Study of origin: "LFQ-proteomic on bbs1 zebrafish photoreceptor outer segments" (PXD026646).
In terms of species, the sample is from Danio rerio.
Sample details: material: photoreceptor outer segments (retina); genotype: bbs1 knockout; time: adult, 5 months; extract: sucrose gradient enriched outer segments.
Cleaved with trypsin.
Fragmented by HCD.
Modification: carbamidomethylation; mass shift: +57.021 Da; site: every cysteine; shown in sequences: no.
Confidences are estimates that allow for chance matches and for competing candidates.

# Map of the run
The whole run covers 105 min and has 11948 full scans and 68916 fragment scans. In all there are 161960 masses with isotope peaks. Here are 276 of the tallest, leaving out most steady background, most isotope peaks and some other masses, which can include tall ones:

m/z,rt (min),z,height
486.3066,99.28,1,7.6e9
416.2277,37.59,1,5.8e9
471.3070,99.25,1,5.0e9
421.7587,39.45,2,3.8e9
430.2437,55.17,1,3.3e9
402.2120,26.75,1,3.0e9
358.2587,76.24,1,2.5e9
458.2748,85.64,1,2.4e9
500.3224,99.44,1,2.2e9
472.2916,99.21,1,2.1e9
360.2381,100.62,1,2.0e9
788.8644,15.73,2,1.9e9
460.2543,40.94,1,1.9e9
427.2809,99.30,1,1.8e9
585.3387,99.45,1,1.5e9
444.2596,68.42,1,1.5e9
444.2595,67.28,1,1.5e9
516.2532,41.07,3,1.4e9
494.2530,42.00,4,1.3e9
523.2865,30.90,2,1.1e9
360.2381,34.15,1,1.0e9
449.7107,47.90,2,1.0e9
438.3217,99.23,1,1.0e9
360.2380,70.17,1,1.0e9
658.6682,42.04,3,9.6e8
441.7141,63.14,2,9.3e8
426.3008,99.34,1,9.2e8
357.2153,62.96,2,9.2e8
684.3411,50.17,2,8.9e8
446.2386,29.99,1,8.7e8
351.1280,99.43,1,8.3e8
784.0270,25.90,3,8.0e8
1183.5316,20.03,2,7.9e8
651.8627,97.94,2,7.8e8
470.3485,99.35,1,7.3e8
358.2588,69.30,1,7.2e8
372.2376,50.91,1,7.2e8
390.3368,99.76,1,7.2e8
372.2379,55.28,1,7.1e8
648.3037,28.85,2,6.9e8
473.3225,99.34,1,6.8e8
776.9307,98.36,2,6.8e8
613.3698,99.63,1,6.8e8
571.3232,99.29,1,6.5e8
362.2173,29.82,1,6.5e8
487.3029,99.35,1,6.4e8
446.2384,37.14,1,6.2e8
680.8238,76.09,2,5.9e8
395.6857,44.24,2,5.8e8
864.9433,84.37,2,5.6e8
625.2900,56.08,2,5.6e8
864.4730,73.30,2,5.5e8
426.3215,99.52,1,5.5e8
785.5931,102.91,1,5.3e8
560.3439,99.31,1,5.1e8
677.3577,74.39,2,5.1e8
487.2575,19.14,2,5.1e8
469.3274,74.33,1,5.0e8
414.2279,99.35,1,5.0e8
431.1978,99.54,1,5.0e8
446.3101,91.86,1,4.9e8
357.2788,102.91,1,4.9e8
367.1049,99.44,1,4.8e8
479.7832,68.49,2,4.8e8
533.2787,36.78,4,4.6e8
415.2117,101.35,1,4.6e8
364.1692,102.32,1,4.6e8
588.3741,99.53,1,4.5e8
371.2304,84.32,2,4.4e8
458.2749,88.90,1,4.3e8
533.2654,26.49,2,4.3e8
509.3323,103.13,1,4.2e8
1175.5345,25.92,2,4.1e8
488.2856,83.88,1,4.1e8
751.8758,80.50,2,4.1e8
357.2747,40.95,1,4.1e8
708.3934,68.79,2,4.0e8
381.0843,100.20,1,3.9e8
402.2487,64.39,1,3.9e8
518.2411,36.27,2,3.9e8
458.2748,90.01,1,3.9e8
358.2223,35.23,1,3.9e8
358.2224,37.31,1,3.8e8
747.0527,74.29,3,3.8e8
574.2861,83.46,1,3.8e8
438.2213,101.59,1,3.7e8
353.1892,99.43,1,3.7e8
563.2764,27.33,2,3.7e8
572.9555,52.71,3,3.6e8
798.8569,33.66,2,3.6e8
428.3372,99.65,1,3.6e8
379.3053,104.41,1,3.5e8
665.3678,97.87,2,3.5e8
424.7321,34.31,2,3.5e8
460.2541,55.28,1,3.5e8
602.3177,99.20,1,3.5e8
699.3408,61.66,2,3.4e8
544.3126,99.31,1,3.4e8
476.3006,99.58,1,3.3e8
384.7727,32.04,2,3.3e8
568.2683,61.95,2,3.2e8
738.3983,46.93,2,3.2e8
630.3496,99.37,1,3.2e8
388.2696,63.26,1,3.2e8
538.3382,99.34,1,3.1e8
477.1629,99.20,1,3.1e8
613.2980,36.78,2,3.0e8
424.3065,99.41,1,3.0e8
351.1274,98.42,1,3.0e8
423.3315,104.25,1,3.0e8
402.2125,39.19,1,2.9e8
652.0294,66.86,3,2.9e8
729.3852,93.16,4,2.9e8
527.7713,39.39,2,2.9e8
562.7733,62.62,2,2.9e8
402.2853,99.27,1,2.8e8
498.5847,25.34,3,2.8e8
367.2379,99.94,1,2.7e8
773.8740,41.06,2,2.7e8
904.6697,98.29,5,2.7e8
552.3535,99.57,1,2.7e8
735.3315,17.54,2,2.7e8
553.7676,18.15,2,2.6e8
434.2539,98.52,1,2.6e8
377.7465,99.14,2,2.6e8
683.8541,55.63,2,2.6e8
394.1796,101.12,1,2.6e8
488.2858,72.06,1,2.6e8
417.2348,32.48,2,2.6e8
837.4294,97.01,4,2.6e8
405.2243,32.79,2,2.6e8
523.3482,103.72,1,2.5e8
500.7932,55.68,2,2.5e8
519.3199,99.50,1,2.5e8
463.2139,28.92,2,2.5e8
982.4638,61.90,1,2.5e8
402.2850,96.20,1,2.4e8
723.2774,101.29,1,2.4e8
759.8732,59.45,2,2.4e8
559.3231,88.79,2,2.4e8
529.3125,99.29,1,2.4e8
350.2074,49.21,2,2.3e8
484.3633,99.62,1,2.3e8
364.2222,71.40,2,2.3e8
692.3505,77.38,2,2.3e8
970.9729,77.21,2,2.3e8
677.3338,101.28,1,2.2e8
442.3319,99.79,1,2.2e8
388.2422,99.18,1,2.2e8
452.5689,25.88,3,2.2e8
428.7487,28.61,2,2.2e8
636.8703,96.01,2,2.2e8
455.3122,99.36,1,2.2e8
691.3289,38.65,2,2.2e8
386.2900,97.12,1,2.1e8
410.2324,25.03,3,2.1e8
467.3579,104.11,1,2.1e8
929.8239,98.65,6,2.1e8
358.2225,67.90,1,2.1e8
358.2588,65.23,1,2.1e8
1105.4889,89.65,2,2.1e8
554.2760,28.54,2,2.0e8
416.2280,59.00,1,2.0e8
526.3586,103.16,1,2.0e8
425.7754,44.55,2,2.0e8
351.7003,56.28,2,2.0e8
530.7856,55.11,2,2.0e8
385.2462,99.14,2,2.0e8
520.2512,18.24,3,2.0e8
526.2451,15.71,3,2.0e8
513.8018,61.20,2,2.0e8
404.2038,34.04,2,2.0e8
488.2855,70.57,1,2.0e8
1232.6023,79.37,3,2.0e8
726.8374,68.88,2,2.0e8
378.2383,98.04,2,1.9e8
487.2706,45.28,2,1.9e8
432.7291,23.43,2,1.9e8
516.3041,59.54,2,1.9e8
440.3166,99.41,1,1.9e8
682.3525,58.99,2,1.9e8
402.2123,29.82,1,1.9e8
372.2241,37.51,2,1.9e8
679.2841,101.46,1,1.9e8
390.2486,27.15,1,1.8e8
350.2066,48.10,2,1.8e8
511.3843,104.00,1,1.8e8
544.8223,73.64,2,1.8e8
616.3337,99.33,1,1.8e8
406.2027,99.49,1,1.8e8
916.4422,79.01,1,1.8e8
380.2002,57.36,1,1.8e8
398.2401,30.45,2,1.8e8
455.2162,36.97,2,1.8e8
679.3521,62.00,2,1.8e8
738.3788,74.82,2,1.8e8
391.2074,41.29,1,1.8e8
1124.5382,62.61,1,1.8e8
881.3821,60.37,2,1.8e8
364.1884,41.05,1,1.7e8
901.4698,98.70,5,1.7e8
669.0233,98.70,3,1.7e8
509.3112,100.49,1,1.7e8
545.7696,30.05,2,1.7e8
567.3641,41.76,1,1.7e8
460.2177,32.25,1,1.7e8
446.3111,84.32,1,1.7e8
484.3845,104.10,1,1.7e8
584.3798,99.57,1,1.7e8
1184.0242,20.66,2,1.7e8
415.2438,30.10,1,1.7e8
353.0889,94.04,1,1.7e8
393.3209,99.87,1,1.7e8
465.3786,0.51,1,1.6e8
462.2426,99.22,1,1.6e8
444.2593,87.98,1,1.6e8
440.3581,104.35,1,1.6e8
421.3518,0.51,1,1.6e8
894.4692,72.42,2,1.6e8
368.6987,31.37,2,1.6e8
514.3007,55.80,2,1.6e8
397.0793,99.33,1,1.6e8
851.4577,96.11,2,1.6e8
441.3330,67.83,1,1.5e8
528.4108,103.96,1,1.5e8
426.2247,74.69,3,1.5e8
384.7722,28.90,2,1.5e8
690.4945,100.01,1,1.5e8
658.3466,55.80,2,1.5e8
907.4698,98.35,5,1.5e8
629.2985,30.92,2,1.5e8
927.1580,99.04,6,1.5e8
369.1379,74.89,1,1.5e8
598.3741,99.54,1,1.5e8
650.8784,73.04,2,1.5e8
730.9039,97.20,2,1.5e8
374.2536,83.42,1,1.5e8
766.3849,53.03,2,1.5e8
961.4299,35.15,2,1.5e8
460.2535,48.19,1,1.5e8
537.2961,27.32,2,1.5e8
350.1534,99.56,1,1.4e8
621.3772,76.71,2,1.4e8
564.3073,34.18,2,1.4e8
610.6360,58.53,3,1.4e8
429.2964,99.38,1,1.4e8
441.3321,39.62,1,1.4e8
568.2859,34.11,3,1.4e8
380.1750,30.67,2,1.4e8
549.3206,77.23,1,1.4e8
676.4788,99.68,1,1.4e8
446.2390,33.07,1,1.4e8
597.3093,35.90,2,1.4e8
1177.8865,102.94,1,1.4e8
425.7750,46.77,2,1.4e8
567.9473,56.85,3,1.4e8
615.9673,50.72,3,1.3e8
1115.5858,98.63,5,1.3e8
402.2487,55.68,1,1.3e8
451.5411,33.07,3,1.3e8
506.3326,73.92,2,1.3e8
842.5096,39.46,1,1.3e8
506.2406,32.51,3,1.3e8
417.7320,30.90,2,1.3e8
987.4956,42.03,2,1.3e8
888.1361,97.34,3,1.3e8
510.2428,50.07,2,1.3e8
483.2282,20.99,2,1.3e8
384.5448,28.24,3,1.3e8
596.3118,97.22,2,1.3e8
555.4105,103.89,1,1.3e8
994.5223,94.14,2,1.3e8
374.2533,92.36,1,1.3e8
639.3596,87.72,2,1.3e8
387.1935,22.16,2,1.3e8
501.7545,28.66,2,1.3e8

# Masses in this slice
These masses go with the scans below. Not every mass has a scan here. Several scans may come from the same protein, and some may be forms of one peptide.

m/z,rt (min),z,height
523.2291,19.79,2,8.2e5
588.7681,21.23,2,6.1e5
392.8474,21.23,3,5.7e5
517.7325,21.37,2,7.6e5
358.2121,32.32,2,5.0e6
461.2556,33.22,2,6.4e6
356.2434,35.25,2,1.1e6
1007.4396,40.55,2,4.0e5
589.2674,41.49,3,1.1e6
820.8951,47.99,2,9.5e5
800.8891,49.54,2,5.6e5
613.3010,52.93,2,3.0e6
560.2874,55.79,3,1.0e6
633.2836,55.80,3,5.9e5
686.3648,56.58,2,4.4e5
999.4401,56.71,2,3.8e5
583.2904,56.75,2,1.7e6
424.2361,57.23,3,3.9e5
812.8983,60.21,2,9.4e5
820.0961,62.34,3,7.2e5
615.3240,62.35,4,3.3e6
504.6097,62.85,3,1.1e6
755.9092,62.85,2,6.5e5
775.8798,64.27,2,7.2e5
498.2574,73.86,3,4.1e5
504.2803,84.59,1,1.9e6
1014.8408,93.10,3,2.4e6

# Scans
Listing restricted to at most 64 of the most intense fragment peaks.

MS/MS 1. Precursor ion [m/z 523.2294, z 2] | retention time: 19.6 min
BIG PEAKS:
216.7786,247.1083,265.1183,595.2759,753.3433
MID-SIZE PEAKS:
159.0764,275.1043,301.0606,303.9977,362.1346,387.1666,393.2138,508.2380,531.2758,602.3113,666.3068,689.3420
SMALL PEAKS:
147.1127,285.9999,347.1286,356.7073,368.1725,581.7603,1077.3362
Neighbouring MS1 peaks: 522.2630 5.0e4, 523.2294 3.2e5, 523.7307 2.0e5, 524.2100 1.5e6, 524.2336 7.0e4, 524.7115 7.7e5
Proposed peptide: EYSASDM[+15.9949]VK (99%)
Protein: WD repeat domain 1 (wdr1, Q7ZVQ3)
Annotated peaks: 147.11 -> y1, 393.21 -> y3, 508.24 -> y4, 595.28 -> y5, 666.31 -> y6, 753.34 -> y7, 531.28 -> y5-64, 602.31 -> y6-64, 689.34 -> y7-64, 368.17 -> y7-18^2, 275.10 -> b2-18, 362.13 -> b3-18, 265.12 -> a2, 159.08 -> SA internal, 247.11 -> M[+15.9949]V internal

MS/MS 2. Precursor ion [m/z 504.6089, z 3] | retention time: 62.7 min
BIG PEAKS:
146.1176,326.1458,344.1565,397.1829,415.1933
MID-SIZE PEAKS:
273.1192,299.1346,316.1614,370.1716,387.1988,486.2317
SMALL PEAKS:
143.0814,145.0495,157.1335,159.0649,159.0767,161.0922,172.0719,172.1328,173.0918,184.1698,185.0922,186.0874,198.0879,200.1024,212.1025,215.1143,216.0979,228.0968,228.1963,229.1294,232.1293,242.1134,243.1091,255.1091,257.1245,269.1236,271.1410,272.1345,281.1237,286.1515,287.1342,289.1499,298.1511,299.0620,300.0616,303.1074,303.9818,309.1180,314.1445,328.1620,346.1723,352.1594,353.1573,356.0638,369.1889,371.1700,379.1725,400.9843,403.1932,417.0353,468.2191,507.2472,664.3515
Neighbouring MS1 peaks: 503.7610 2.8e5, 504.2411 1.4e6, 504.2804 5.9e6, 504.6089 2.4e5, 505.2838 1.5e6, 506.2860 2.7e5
Proposed peptide: LASLLHEGVDTLDK via the M+1 peak (50%)
Protein: long-chain-fatty-acid--CoA ligase (acsl3b, B0S5C4), if the peptide is right
Annotated peaks: 507.25 -> y9^2, 157.13 -> a2

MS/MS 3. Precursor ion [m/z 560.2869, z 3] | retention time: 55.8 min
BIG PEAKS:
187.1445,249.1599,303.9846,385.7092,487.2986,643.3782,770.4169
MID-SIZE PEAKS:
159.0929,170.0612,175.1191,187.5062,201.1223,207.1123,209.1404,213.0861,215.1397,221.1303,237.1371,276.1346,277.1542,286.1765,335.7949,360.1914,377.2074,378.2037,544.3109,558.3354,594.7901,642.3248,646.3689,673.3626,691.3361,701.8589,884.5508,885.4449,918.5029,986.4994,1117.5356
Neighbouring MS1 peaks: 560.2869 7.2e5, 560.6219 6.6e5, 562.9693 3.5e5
Proposed peptide: LYTLAMTDPDAPSRK (99%)
Protein: Phosphatidylethanolamine binding protein (pebp1, Q6NYS4)
Annotated peaks: 487.30 -> y4, 558.34 -> y5, 673.36 -> y6, 770.42 -> y7, 385.71 -> y7^2, 885.44 -> y8, 986.50 -> y9, 1117.54 -> y10, 594.79 -> y11^2, 701.86 -> y13^2, 277.15 -> b2, 378.20 -> b3, 642.32 -> y12-18^2, 360.19 -> b3-18, 544.31 -> b5-18, 249.16 -> a2, 187.14 -> TL-28 internal, 213.09 -> DP internal, 215.14 -> TL internal, 286.18 -> TLA internal

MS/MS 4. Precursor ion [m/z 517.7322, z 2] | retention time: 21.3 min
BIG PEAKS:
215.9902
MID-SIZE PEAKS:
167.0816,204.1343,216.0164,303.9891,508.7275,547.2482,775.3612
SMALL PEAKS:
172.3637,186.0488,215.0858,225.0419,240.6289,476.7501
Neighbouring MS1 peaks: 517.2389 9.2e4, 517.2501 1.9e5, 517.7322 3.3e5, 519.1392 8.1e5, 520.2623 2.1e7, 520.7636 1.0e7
Proposed peptide: QMDLNNDGK (90%)
Protein: Neuron-specific calcium-binding protein hippocalcin isoform X1 (hpca, A0AC58HXN6)
Annotated peaks: 204.13 -> y2, 547.25 -> y5, 775.36 -> y7, 508.73 -> parent-18^2

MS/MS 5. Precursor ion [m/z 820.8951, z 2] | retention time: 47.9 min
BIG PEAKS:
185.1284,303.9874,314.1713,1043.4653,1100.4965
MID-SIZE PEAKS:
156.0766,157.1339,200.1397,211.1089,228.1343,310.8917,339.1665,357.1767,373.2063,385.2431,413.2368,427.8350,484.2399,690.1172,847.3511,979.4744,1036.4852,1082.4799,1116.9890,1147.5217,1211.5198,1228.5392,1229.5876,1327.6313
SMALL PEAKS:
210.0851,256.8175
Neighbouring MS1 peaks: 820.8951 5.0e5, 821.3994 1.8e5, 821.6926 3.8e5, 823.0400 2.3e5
Proposed peptide: ALEVQGPVTDM[+15.9949]SYSK (99%)
Protein: WD repeat domain 1 (wdr1, Q7ZVQ3)
Annotated peaks: 484.24 -> y4, 847.35 -> y7, 1043.47 -> y9, 1100.50 -> y10, 1228.54 -> y11, 1327.63 -> y12, 185.13 -> b2, 314.17 -> b3, 413.24 -> b4, 979.47 -> y9-64, 1082.48 -> y10-18, 1211.52 -> y11-17, 157.13 -> a2, 385.24 -> a4, 200.14 -> VQ-28 internal, 228.13 -> VQ internal, 339.17 -> EVQ-18 internal, 357.18 -> EVQ internal

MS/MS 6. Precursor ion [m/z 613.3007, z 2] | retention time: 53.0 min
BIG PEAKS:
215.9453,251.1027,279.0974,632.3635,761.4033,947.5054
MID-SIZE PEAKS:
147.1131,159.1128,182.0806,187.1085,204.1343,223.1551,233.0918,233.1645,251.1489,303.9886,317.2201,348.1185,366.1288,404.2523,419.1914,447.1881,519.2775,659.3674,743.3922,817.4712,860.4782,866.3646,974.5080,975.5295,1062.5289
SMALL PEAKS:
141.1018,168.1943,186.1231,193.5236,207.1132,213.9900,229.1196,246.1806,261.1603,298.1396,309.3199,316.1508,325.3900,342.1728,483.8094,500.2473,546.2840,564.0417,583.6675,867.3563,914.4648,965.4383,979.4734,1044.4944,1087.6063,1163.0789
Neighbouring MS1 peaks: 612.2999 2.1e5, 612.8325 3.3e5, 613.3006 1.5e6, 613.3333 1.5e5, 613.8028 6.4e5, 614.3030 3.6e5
Proposed peptide: YDSVEIDSLGK (99%)
Protein: Phosphatidylethanolamine binding protein (pebp1, Q6NYS4)
Annotated peaks: 147.11 -> y1, 204.13 -> y2, 317.22 -> y3, 404.25 -> y4, 519.28 -> y5, 632.36 -> y6, 761.40 -> y7, 860.48 -> y8, 947.51 -> y9, 1062.53 -> y10, 279.10 -> b2, 366.13 -> b3, 186.12 -> y2-18, 187.11 -> y2-17, 743.39 -> y7-18, 348.12 -> b3-18, 447.19 -> b4-18, 251.10 -> a2, 229.12 -> VE internal, 298.14 -> SVE-18 internal, 316.15 -> SVE internal

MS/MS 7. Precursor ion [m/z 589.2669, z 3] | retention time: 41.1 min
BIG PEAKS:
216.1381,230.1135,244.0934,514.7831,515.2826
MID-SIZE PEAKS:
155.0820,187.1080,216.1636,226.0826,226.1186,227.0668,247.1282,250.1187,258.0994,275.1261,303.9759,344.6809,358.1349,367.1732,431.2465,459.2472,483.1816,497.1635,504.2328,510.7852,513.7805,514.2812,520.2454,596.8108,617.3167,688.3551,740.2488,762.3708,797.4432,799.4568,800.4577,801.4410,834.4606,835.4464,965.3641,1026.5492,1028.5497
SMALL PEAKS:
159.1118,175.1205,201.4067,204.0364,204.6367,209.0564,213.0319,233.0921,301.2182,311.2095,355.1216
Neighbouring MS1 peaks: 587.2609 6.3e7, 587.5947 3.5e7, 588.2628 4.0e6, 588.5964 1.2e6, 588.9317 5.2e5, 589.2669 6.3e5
Proposed peptide: unknown

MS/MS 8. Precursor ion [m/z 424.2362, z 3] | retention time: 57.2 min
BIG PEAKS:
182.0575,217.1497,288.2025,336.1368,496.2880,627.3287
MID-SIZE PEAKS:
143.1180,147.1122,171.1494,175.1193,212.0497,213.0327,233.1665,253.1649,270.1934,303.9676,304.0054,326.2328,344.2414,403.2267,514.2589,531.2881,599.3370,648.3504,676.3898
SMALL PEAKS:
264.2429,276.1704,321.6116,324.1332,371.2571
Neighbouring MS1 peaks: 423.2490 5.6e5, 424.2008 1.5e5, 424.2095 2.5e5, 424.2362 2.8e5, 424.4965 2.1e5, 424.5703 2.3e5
Proposed peptide: LRPEMLQDLR (99%)
Protein: Neuron-specific calcium-binding protein hippocalcin isoform X1 (hpca, A0AC58HXN6)
Annotated peaks: 175.12 -> y1, 288.20 -> y2, 403.23 -> y3, 531.29 -> y4, 270.19 -> b2, 496.29 -> b4, 627.33 -> b5, 514.26 -> y4-17, 253.16 -> b2-17, 599.34 -> a5

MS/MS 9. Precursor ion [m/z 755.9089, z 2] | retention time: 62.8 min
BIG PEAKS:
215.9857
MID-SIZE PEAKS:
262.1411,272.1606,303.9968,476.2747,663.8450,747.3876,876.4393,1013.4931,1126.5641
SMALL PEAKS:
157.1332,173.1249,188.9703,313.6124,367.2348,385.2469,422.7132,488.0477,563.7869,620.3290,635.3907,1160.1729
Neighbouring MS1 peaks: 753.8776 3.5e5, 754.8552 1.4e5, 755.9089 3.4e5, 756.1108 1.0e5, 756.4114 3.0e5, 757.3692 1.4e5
Proposed peptide: LASLLHEGVDTLDK (99%)
Protein: long-chain-fatty-acid--CoA ligase (acsl3b, B0S5C4)
Annotated peaks: 262.14 -> y2, 476.27 -> y4, 747.39 -> y7, 876.44 -> y8, 1013.49 -> y9, 1126.56 -> y10, 563.79 -> y10^2, 620.33 -> y11^2, 663.85 -> y12^2, 272.16 -> b3, 385.25 -> b4, 635.39 -> b6, 367.23 -> b4-18, 157.13 -> a2

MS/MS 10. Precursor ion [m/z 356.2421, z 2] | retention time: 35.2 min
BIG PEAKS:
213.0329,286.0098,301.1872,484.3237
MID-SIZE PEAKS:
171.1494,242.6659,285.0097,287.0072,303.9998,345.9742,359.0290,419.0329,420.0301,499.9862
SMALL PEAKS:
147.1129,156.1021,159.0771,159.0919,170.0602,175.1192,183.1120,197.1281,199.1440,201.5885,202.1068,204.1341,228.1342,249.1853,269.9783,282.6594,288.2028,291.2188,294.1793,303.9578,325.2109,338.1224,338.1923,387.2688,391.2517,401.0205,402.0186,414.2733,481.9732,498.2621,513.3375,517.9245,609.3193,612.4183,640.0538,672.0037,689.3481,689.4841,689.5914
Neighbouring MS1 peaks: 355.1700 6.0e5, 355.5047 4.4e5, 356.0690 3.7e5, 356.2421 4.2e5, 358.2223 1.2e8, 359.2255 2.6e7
Proposed peptide: VVVIPGK (99%)
Protein: Histone-arginine methyltransferase CARM1 (carm1, Q6DC04)
Annotated peaks: 147.11 -> y1, 204.13 -> y2, 301.19 -> y3, 414.27 -> y4, 513.34 -> y5, 199.14 -> b2, 171.15 -> a2

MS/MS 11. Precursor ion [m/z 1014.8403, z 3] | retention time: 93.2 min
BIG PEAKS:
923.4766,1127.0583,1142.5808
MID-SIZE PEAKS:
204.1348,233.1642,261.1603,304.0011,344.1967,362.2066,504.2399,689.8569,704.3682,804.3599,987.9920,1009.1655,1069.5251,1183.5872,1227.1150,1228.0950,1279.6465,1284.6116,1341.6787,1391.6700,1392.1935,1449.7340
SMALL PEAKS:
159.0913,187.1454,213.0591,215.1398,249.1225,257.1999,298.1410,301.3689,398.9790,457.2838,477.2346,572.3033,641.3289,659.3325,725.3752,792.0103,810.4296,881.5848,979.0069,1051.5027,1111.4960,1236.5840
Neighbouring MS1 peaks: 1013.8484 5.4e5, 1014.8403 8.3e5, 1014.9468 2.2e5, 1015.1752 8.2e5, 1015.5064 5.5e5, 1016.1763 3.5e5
Proposed peptide: LFTLDSLDYEPEAVAVHPGGGTVAVGGADGK (99%)
Protein: WD repeat domain 1 (wdr1, Q7ZVQ3)
Annotated peaks: 204.13 -> y2, 504.24 -> y6, 1142.58 -> y14, 1279.65 -> y15, 689.86 -> y16^2, 1449.73 -> y17, 725.38 -> y17^2, 810.43 -> y19^2, 923.48 -> y21^2, 987.99 -> y22^2, 1069.53 -> y23^2, 1127.06 -> y24^2, 1183.59 -> y25^2, 1227.12 -> y26^2, 1284.61 -> y27^2, 1391.67 -> y29^2, 261.16 -> b2, 362.21 -> b3, 979.01 -> y22-18^2, 344.20 -> b3-18, 457.28 -> b4-18, 572.30 -> b5-18, 659.33 -> b6-18, 233.16 -> a2, 1009.17 -> parent-17^3, 187.15 -> TL-28 internal, 215.14 -> TL internal, 249.12 -> FT internal, 298.14 -> PEA internal, 477.23 -> FTLD internal

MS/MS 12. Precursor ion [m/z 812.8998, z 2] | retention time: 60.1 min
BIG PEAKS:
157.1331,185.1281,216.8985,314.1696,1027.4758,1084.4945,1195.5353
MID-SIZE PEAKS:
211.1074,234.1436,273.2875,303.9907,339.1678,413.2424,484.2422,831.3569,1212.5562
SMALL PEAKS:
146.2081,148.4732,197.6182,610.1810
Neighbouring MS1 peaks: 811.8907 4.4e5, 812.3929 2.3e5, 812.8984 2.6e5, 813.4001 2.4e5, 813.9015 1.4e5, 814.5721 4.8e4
Against scan 5, this peptide measures about 15.99 Da lighter. Shared peaks include scan 5's b2, b3, b4 and y4. Moved by the same mass: that scan's y7 to 831.36, y9 to 1027.48, y10 to 1084.49, y11 to 1212.56.
Proposed peptide: ALEVQGPVTDMSYSK (99%)
Protein: WD repeat domain 1 (wdr1, Q7ZVQ3)
Annotated peaks: 234.14 -> y2, 484.24 -> y4, 831.36 -> y7, 1027.48 -> y9, 1084.49 -> y10, 1212.56 -> y11, 185.13 -> b2, 314.17 -> b3, 413.24 -> b4, 1195.54 -> y11-17, 157.13 -> a2

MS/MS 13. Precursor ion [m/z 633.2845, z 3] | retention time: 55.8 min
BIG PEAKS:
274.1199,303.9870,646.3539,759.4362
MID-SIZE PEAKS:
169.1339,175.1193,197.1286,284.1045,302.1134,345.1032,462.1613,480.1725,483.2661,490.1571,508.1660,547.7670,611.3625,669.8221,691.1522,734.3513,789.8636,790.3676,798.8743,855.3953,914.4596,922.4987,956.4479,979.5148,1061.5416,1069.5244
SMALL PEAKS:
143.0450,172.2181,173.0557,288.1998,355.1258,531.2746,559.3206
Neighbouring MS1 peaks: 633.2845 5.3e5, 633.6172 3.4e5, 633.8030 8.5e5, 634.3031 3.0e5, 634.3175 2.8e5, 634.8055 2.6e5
Proposed peptide: DWEEGGYFSTDKPNPR (99%)
Protein: long-chain-fatty-acid--CoA ligase (acsl3b, B0S5C4)
Annotated peaks: 175.12 -> y1, 483.27 -> y4, 611.36 -> y5, 914.46 -> y8, 1061.54 -> y9, 531.27 -> y9^2, 669.82 -> y12^2, 734.35 -> y13^2, 798.87 -> y14^2, 302.11 -> b2, 789.86 -> y14-18^2, 790.37 -> y14-17^2, 284.10 -> b2-18, 274.12 -> a2

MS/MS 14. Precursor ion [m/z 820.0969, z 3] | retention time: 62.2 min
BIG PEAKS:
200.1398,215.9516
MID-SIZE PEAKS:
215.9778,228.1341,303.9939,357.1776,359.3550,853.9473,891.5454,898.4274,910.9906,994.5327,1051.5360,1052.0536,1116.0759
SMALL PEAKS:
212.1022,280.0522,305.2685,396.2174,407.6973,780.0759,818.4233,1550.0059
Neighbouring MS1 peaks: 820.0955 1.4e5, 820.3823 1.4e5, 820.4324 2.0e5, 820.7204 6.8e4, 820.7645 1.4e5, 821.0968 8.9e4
Proposed peptide: NIENPAIADVYTEHPHQVIVAK (90%)
Protein: WD repeat domain 1 (wdr1, Q7ZVQ3)
Annotated peaks: 891.55 -> y8, 818.42 -> y14^2, 853.95 -> y15^2, 994.53 -> y18^2, 1116.08 -> y20^2, 228.13 -> b2, 357.18 -> b3, 200.14 -> a2, 212.10 -> NP internal

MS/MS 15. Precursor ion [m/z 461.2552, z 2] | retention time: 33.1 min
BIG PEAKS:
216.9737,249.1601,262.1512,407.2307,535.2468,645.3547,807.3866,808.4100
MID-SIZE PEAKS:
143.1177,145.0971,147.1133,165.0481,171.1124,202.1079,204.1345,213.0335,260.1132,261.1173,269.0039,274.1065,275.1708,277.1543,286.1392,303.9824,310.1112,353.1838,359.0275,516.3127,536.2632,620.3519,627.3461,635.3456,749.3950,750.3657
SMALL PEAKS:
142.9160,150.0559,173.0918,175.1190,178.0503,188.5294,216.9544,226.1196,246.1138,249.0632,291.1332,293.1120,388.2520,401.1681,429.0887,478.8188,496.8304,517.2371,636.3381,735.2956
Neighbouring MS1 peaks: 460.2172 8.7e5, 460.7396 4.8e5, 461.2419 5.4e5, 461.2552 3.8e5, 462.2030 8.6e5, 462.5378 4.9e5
Proposed peptide: LYEQLAGK (99%)
Protein: Phosphatidylethanolamine binding protein (pebp1, Q6NYS4)
Annotated peaks: 147.11 -> y1, 204.13 -> y2, 275.17 -> y3, 388.25 -> y4, 516.31 -> y5, 645.35 -> y6, 808.41 -> y7, 277.15 -> b2, 627.35 -> y6-18, 249.16 -> a2

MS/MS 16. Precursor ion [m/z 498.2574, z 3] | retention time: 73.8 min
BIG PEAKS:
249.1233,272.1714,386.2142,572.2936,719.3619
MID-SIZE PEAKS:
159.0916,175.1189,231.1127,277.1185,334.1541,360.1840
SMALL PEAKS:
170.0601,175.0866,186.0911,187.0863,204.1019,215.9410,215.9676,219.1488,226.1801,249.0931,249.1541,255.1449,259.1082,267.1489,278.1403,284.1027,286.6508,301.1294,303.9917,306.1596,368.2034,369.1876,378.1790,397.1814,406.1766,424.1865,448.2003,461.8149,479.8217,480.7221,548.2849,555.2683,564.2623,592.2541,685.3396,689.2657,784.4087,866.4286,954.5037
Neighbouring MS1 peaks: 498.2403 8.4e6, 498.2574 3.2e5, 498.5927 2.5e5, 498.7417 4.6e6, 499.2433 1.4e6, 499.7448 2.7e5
Proposed peptide: VFEYAVVHFPER (85%); or VFEYAVVHFEPR (5%)
The order of two neighbouring residues is in doubt.
Protein: long-chain-fatty-acid--CoA ligase (acsl3b, B0S5C4)
Annotated peaks, assuming the first: 175.12 -> y1, 548.28 -> y4, 685.34 -> y5, 784.41 -> y6, 219.15 -> a2
Probable second peptide in the scan: EFFWNPR (2+, m/z 498.24): 272.17 -> y2, 277.12 -> b2, 386.21 -> y3, 424.19 -> b3, 572.29 -> y4, 719.36 -> y5, 866.43 -> y6

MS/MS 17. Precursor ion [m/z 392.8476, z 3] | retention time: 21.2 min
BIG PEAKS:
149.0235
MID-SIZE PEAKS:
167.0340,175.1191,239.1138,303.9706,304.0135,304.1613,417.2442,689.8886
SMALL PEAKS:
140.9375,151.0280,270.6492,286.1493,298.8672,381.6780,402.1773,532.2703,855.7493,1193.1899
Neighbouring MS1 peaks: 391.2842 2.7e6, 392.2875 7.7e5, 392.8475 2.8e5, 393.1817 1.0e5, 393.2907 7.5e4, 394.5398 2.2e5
Proposed peptide: THYQDDIER (99%)
Protein: long-chain-fatty-acid--CoA ligase (acsl3b, B0S5C4)
Annotated peaks: 175.12 -> y1, 304.16 -> y2, 417.24 -> y3, 532.27 -> y4, 239.11 -> b2, 402.18 -> b3, 286.15 -> y2-18

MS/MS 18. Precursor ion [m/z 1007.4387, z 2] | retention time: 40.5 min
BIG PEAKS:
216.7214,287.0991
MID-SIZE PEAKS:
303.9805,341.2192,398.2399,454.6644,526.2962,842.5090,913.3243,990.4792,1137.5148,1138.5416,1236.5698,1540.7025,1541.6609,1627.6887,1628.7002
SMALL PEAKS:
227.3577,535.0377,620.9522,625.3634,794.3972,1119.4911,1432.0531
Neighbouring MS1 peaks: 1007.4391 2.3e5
Proposed peptide: GNDVSSGCVM[+15.9949]SDYVGAGPPK via the M+1 peak (99%)
Protein: Phosphatidylethanolamine binding protein (pebp1, Q6NYS4)
Annotated peaks: 341.22 -> y3, 398.24 -> y4, 526.30 -> y6, 625.36 -> y7, 990.48 -> y10, 1137.51 -> y11, 1236.57 -> y12, 1540.70 -> y15, 1627.69 -> y16, 287.10 -> b3, 1628.70 -> y16+i

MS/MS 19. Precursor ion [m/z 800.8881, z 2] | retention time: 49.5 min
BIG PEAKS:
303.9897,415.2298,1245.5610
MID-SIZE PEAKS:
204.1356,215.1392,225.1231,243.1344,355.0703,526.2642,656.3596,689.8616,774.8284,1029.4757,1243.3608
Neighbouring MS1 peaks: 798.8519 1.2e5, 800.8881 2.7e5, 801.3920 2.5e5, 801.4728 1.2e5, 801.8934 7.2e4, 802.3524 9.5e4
Proposed peptide: ELLSEEDEIQPNGK (90%)
Protein: long-chain-fatty-acid--CoA ligase (acsl3b, B0S5C4)
Annotated peaks: 204.14 -> y2, 415.23 -> y4, 656.36 -> y6, 1029.48 -> y9, 1245.56 -> y11, 243.13 -> b2, 526.26 -> y5-17, 225.12 -> b2-18, 215.14 -> a2

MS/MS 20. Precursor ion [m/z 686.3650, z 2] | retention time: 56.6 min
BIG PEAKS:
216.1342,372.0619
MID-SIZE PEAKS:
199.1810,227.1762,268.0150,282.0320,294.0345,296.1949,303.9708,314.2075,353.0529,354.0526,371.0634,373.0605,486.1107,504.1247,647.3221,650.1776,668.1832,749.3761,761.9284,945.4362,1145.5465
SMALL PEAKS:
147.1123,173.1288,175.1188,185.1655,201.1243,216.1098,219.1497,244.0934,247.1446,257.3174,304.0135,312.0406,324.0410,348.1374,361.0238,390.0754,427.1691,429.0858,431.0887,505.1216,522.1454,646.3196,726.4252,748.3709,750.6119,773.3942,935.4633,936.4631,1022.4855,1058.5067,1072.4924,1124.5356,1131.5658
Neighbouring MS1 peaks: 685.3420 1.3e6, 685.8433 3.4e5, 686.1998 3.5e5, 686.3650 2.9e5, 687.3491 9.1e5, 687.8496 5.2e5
Proposed peptide: LLSIGDANGDIQR (90%)
Protein: Histone-arginine methyltransferase CARM1 (carm1, Q6DC04)
Annotated peaks: 175.12 -> y1, 773.39 -> y7, 945.44 -> y9, 1058.51 -> y10, 1145.55 -> y11, 227.18 -> b2, 314.21 -> b3, 296.19 -> b3-18, 199.18 -> a2

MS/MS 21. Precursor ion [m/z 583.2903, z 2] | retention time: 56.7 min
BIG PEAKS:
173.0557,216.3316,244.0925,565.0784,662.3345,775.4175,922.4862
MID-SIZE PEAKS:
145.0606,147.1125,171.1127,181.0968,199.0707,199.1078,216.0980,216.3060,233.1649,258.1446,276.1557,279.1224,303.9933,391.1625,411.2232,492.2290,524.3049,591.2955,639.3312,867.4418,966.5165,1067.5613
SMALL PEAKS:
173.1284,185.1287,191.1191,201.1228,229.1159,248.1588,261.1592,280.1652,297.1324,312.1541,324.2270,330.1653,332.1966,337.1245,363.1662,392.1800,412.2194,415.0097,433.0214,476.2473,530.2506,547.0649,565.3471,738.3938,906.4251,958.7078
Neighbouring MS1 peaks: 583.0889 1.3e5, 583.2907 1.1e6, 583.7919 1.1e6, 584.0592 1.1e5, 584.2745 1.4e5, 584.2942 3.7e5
Proposed peptide: DGAFLAVTDEK (99%)
Protein: WD repeat domain 1 (wdr1, Q7ZVQ3)
Annotated peaks: 147.11 -> y1, 276.16 -> y2, 492.23 -> y4, 591.30 -> y5, 662.33 -> y6, 775.42 -> y7, 922.49 -> y8, 173.06 -> b2, 244.09 -> b3, 391.16 -> b4, 258.14 -> y2-18, 145.06 -> a2, 216.10 -> a3, 363.17 -> a4, 171.11 -> AV internal, 173.13 -> VT-28 internal, 185.13 -> LA internal, 201.12 -> VT internal, 233.16 -> FL-28 internal, 261.16 -> FL internal, 332.20 -> AFL internal

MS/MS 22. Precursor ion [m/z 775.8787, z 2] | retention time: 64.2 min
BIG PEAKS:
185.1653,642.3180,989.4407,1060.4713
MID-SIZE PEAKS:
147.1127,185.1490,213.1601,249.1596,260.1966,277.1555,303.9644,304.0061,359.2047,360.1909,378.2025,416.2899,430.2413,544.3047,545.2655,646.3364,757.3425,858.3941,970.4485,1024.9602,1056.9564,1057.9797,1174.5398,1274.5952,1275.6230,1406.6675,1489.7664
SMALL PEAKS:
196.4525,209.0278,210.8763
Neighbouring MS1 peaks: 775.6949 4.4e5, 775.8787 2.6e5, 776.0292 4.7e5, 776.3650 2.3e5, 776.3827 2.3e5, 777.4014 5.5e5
Compared with scan 3, this peptide measures about 128.10 Da lighter. The peaks in common include scan 3's b2 and b3. Shifted by that mass: scan 3's y4 to 359.20 (y3 here), y5 to 430.24 (y4 here), y6 to 545.27 (y5 here), y7 to 642.32 (y6 here), y8 to 757.34 (y7 here).
Proposed peptide: LYTLAMTDPDAPSR (99%)
Protein: Phosphatidylethanolamine binding protein (pebp1, Q6NYS4)
Annotated peaks: 359.20 -> y3, 430.24 -> y4, 545.27 -> y5, 642.32 -> y6, 757.34 -> y7, 858.39 -> y8, 989.44 -> y9, 1060.47 -> y10, 1274.60 -> y12, 277.16 -> b2, 378.20 -> b3, 360.19 -> b3-18, 544.30 -> b5-18, 1174.54 -> b11-18, 249.16 -> a2

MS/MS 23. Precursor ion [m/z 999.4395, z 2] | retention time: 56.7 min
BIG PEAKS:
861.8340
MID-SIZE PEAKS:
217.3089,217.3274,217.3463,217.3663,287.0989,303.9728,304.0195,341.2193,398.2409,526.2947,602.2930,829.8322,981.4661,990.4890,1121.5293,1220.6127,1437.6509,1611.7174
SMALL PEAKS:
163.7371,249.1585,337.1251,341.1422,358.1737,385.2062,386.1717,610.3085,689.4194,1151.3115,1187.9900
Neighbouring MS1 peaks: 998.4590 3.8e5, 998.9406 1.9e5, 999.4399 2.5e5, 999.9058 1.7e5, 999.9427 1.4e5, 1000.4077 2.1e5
Proposed peptide: GNDVSSGCVMSDYVGAGPPK via the M+1 peak (90%)
Protein: Phosphatidylethanolamine binding protein (pebp1, Q6NYS4)
Annotated peaks: 341.22 -> y3, 398.24 -> y4, 526.29 -> y6, 990.49 -> y10, 1121.53 -> y11, 1437.65 -> y14, 1611.72 -> y16, 287.10 -> b3, 386.17 -> b4, 602.29 -> y12-17^2, 358.17 -> a4

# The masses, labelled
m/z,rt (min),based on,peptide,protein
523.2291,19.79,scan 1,EYSASDM[+15.9949]VK,wdr1
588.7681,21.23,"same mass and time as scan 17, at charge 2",THYQDDIER,acsl3b
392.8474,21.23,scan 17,THYQDDIER,acsl3b
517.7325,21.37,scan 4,QMDLNNDGK,hpca
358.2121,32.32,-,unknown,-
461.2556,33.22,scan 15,LYEQLAGK,pebp1
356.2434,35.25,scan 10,VVVIPGK,carm1
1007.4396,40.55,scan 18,GNDVSSGCVM[+15.9949]SDYVGAGPPK via the M+1 peak,pebp1
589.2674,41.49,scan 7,unknown,-
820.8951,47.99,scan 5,ALEVQGPVTDM[+15.9949]SYSK,wdr1
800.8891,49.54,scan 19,ELLSEEDEIQPNGK,acsl3b
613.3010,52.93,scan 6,YDSVEIDSLGK,pebp1
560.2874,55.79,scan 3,LYTLAMTDPDAPSRK,pebp1
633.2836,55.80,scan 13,DWEEGGYFSTDKPNPR,acsl3b
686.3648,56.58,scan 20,LLSIGDANGDIQR,carm1
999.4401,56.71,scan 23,GNDVSSGCVMSDYVGAGPPK via the M+1 peak,pebp1
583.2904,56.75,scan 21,DGAFLAVTDEK,wdr1
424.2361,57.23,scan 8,LRPEMLQDLR,hpca
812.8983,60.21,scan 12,ALEVQGPVTDMSYSK,wdr1
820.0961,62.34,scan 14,NIENPAIADVYTEHPHQVIVAK,wdr1
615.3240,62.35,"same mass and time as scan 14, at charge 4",NIENPAIADVYTEHPHQVIVAK,wdr1
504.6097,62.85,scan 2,LASLLHEGVDTLDK via the M+1 peak (uncertain),"acsl3b, if the peptide is right"
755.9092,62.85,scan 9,LASLLHEGVDTLDK,acsl3b
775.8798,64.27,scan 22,LYTLAMTDPDAPSR,pebp1
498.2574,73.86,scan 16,VFEYAVVHFPER,acsl3b
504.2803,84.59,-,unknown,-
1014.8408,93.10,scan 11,LFTLDSLDYEPEAVAVHPGGGTVAVGGADGK,wdr1

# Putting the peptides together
- Scans 1, 5, 11, 12, 14 and 21: 5 peptides of WD repeat domain 1 (wdr1, Q7ZVQ3). These scans cover residues 44-65, 397-405, 438-468 and 485-510 of its 606 residues.
- Scans 3, 6, 15, 18, 22 and 23: 5 peptides of Phosphatidylethanolamine binding protein (pebp1, Q6NYS4). These scans cover residues 29-39, 63-77, 94-113 and 180-187 of its 187 residues.
- Scans 4 and 8: 2 peptides of Neuron-specific calcium-binding protein hippocalcin isoform X1 (hpca, A0AC58HXN6). These scans cover residues 8-17 and 155-163 of its 193 residues.
- Scans 9, 13, 16, 17 and 19: 5 peptides of long-chain-fatty-acid--CoA ligase (acsl3b, B0S5C4). These scans cover residues 68-93, 100-113, 501-516 and 698-706 of its 711 residues. Scan 2 may belong here too.
- Scans 10 and 20: 2 peptides of Histone-arginine methyltransferase CARM1 (carm1, Q6DC04). These scans cover residues 11-23 and 209-215 of its 588 residues.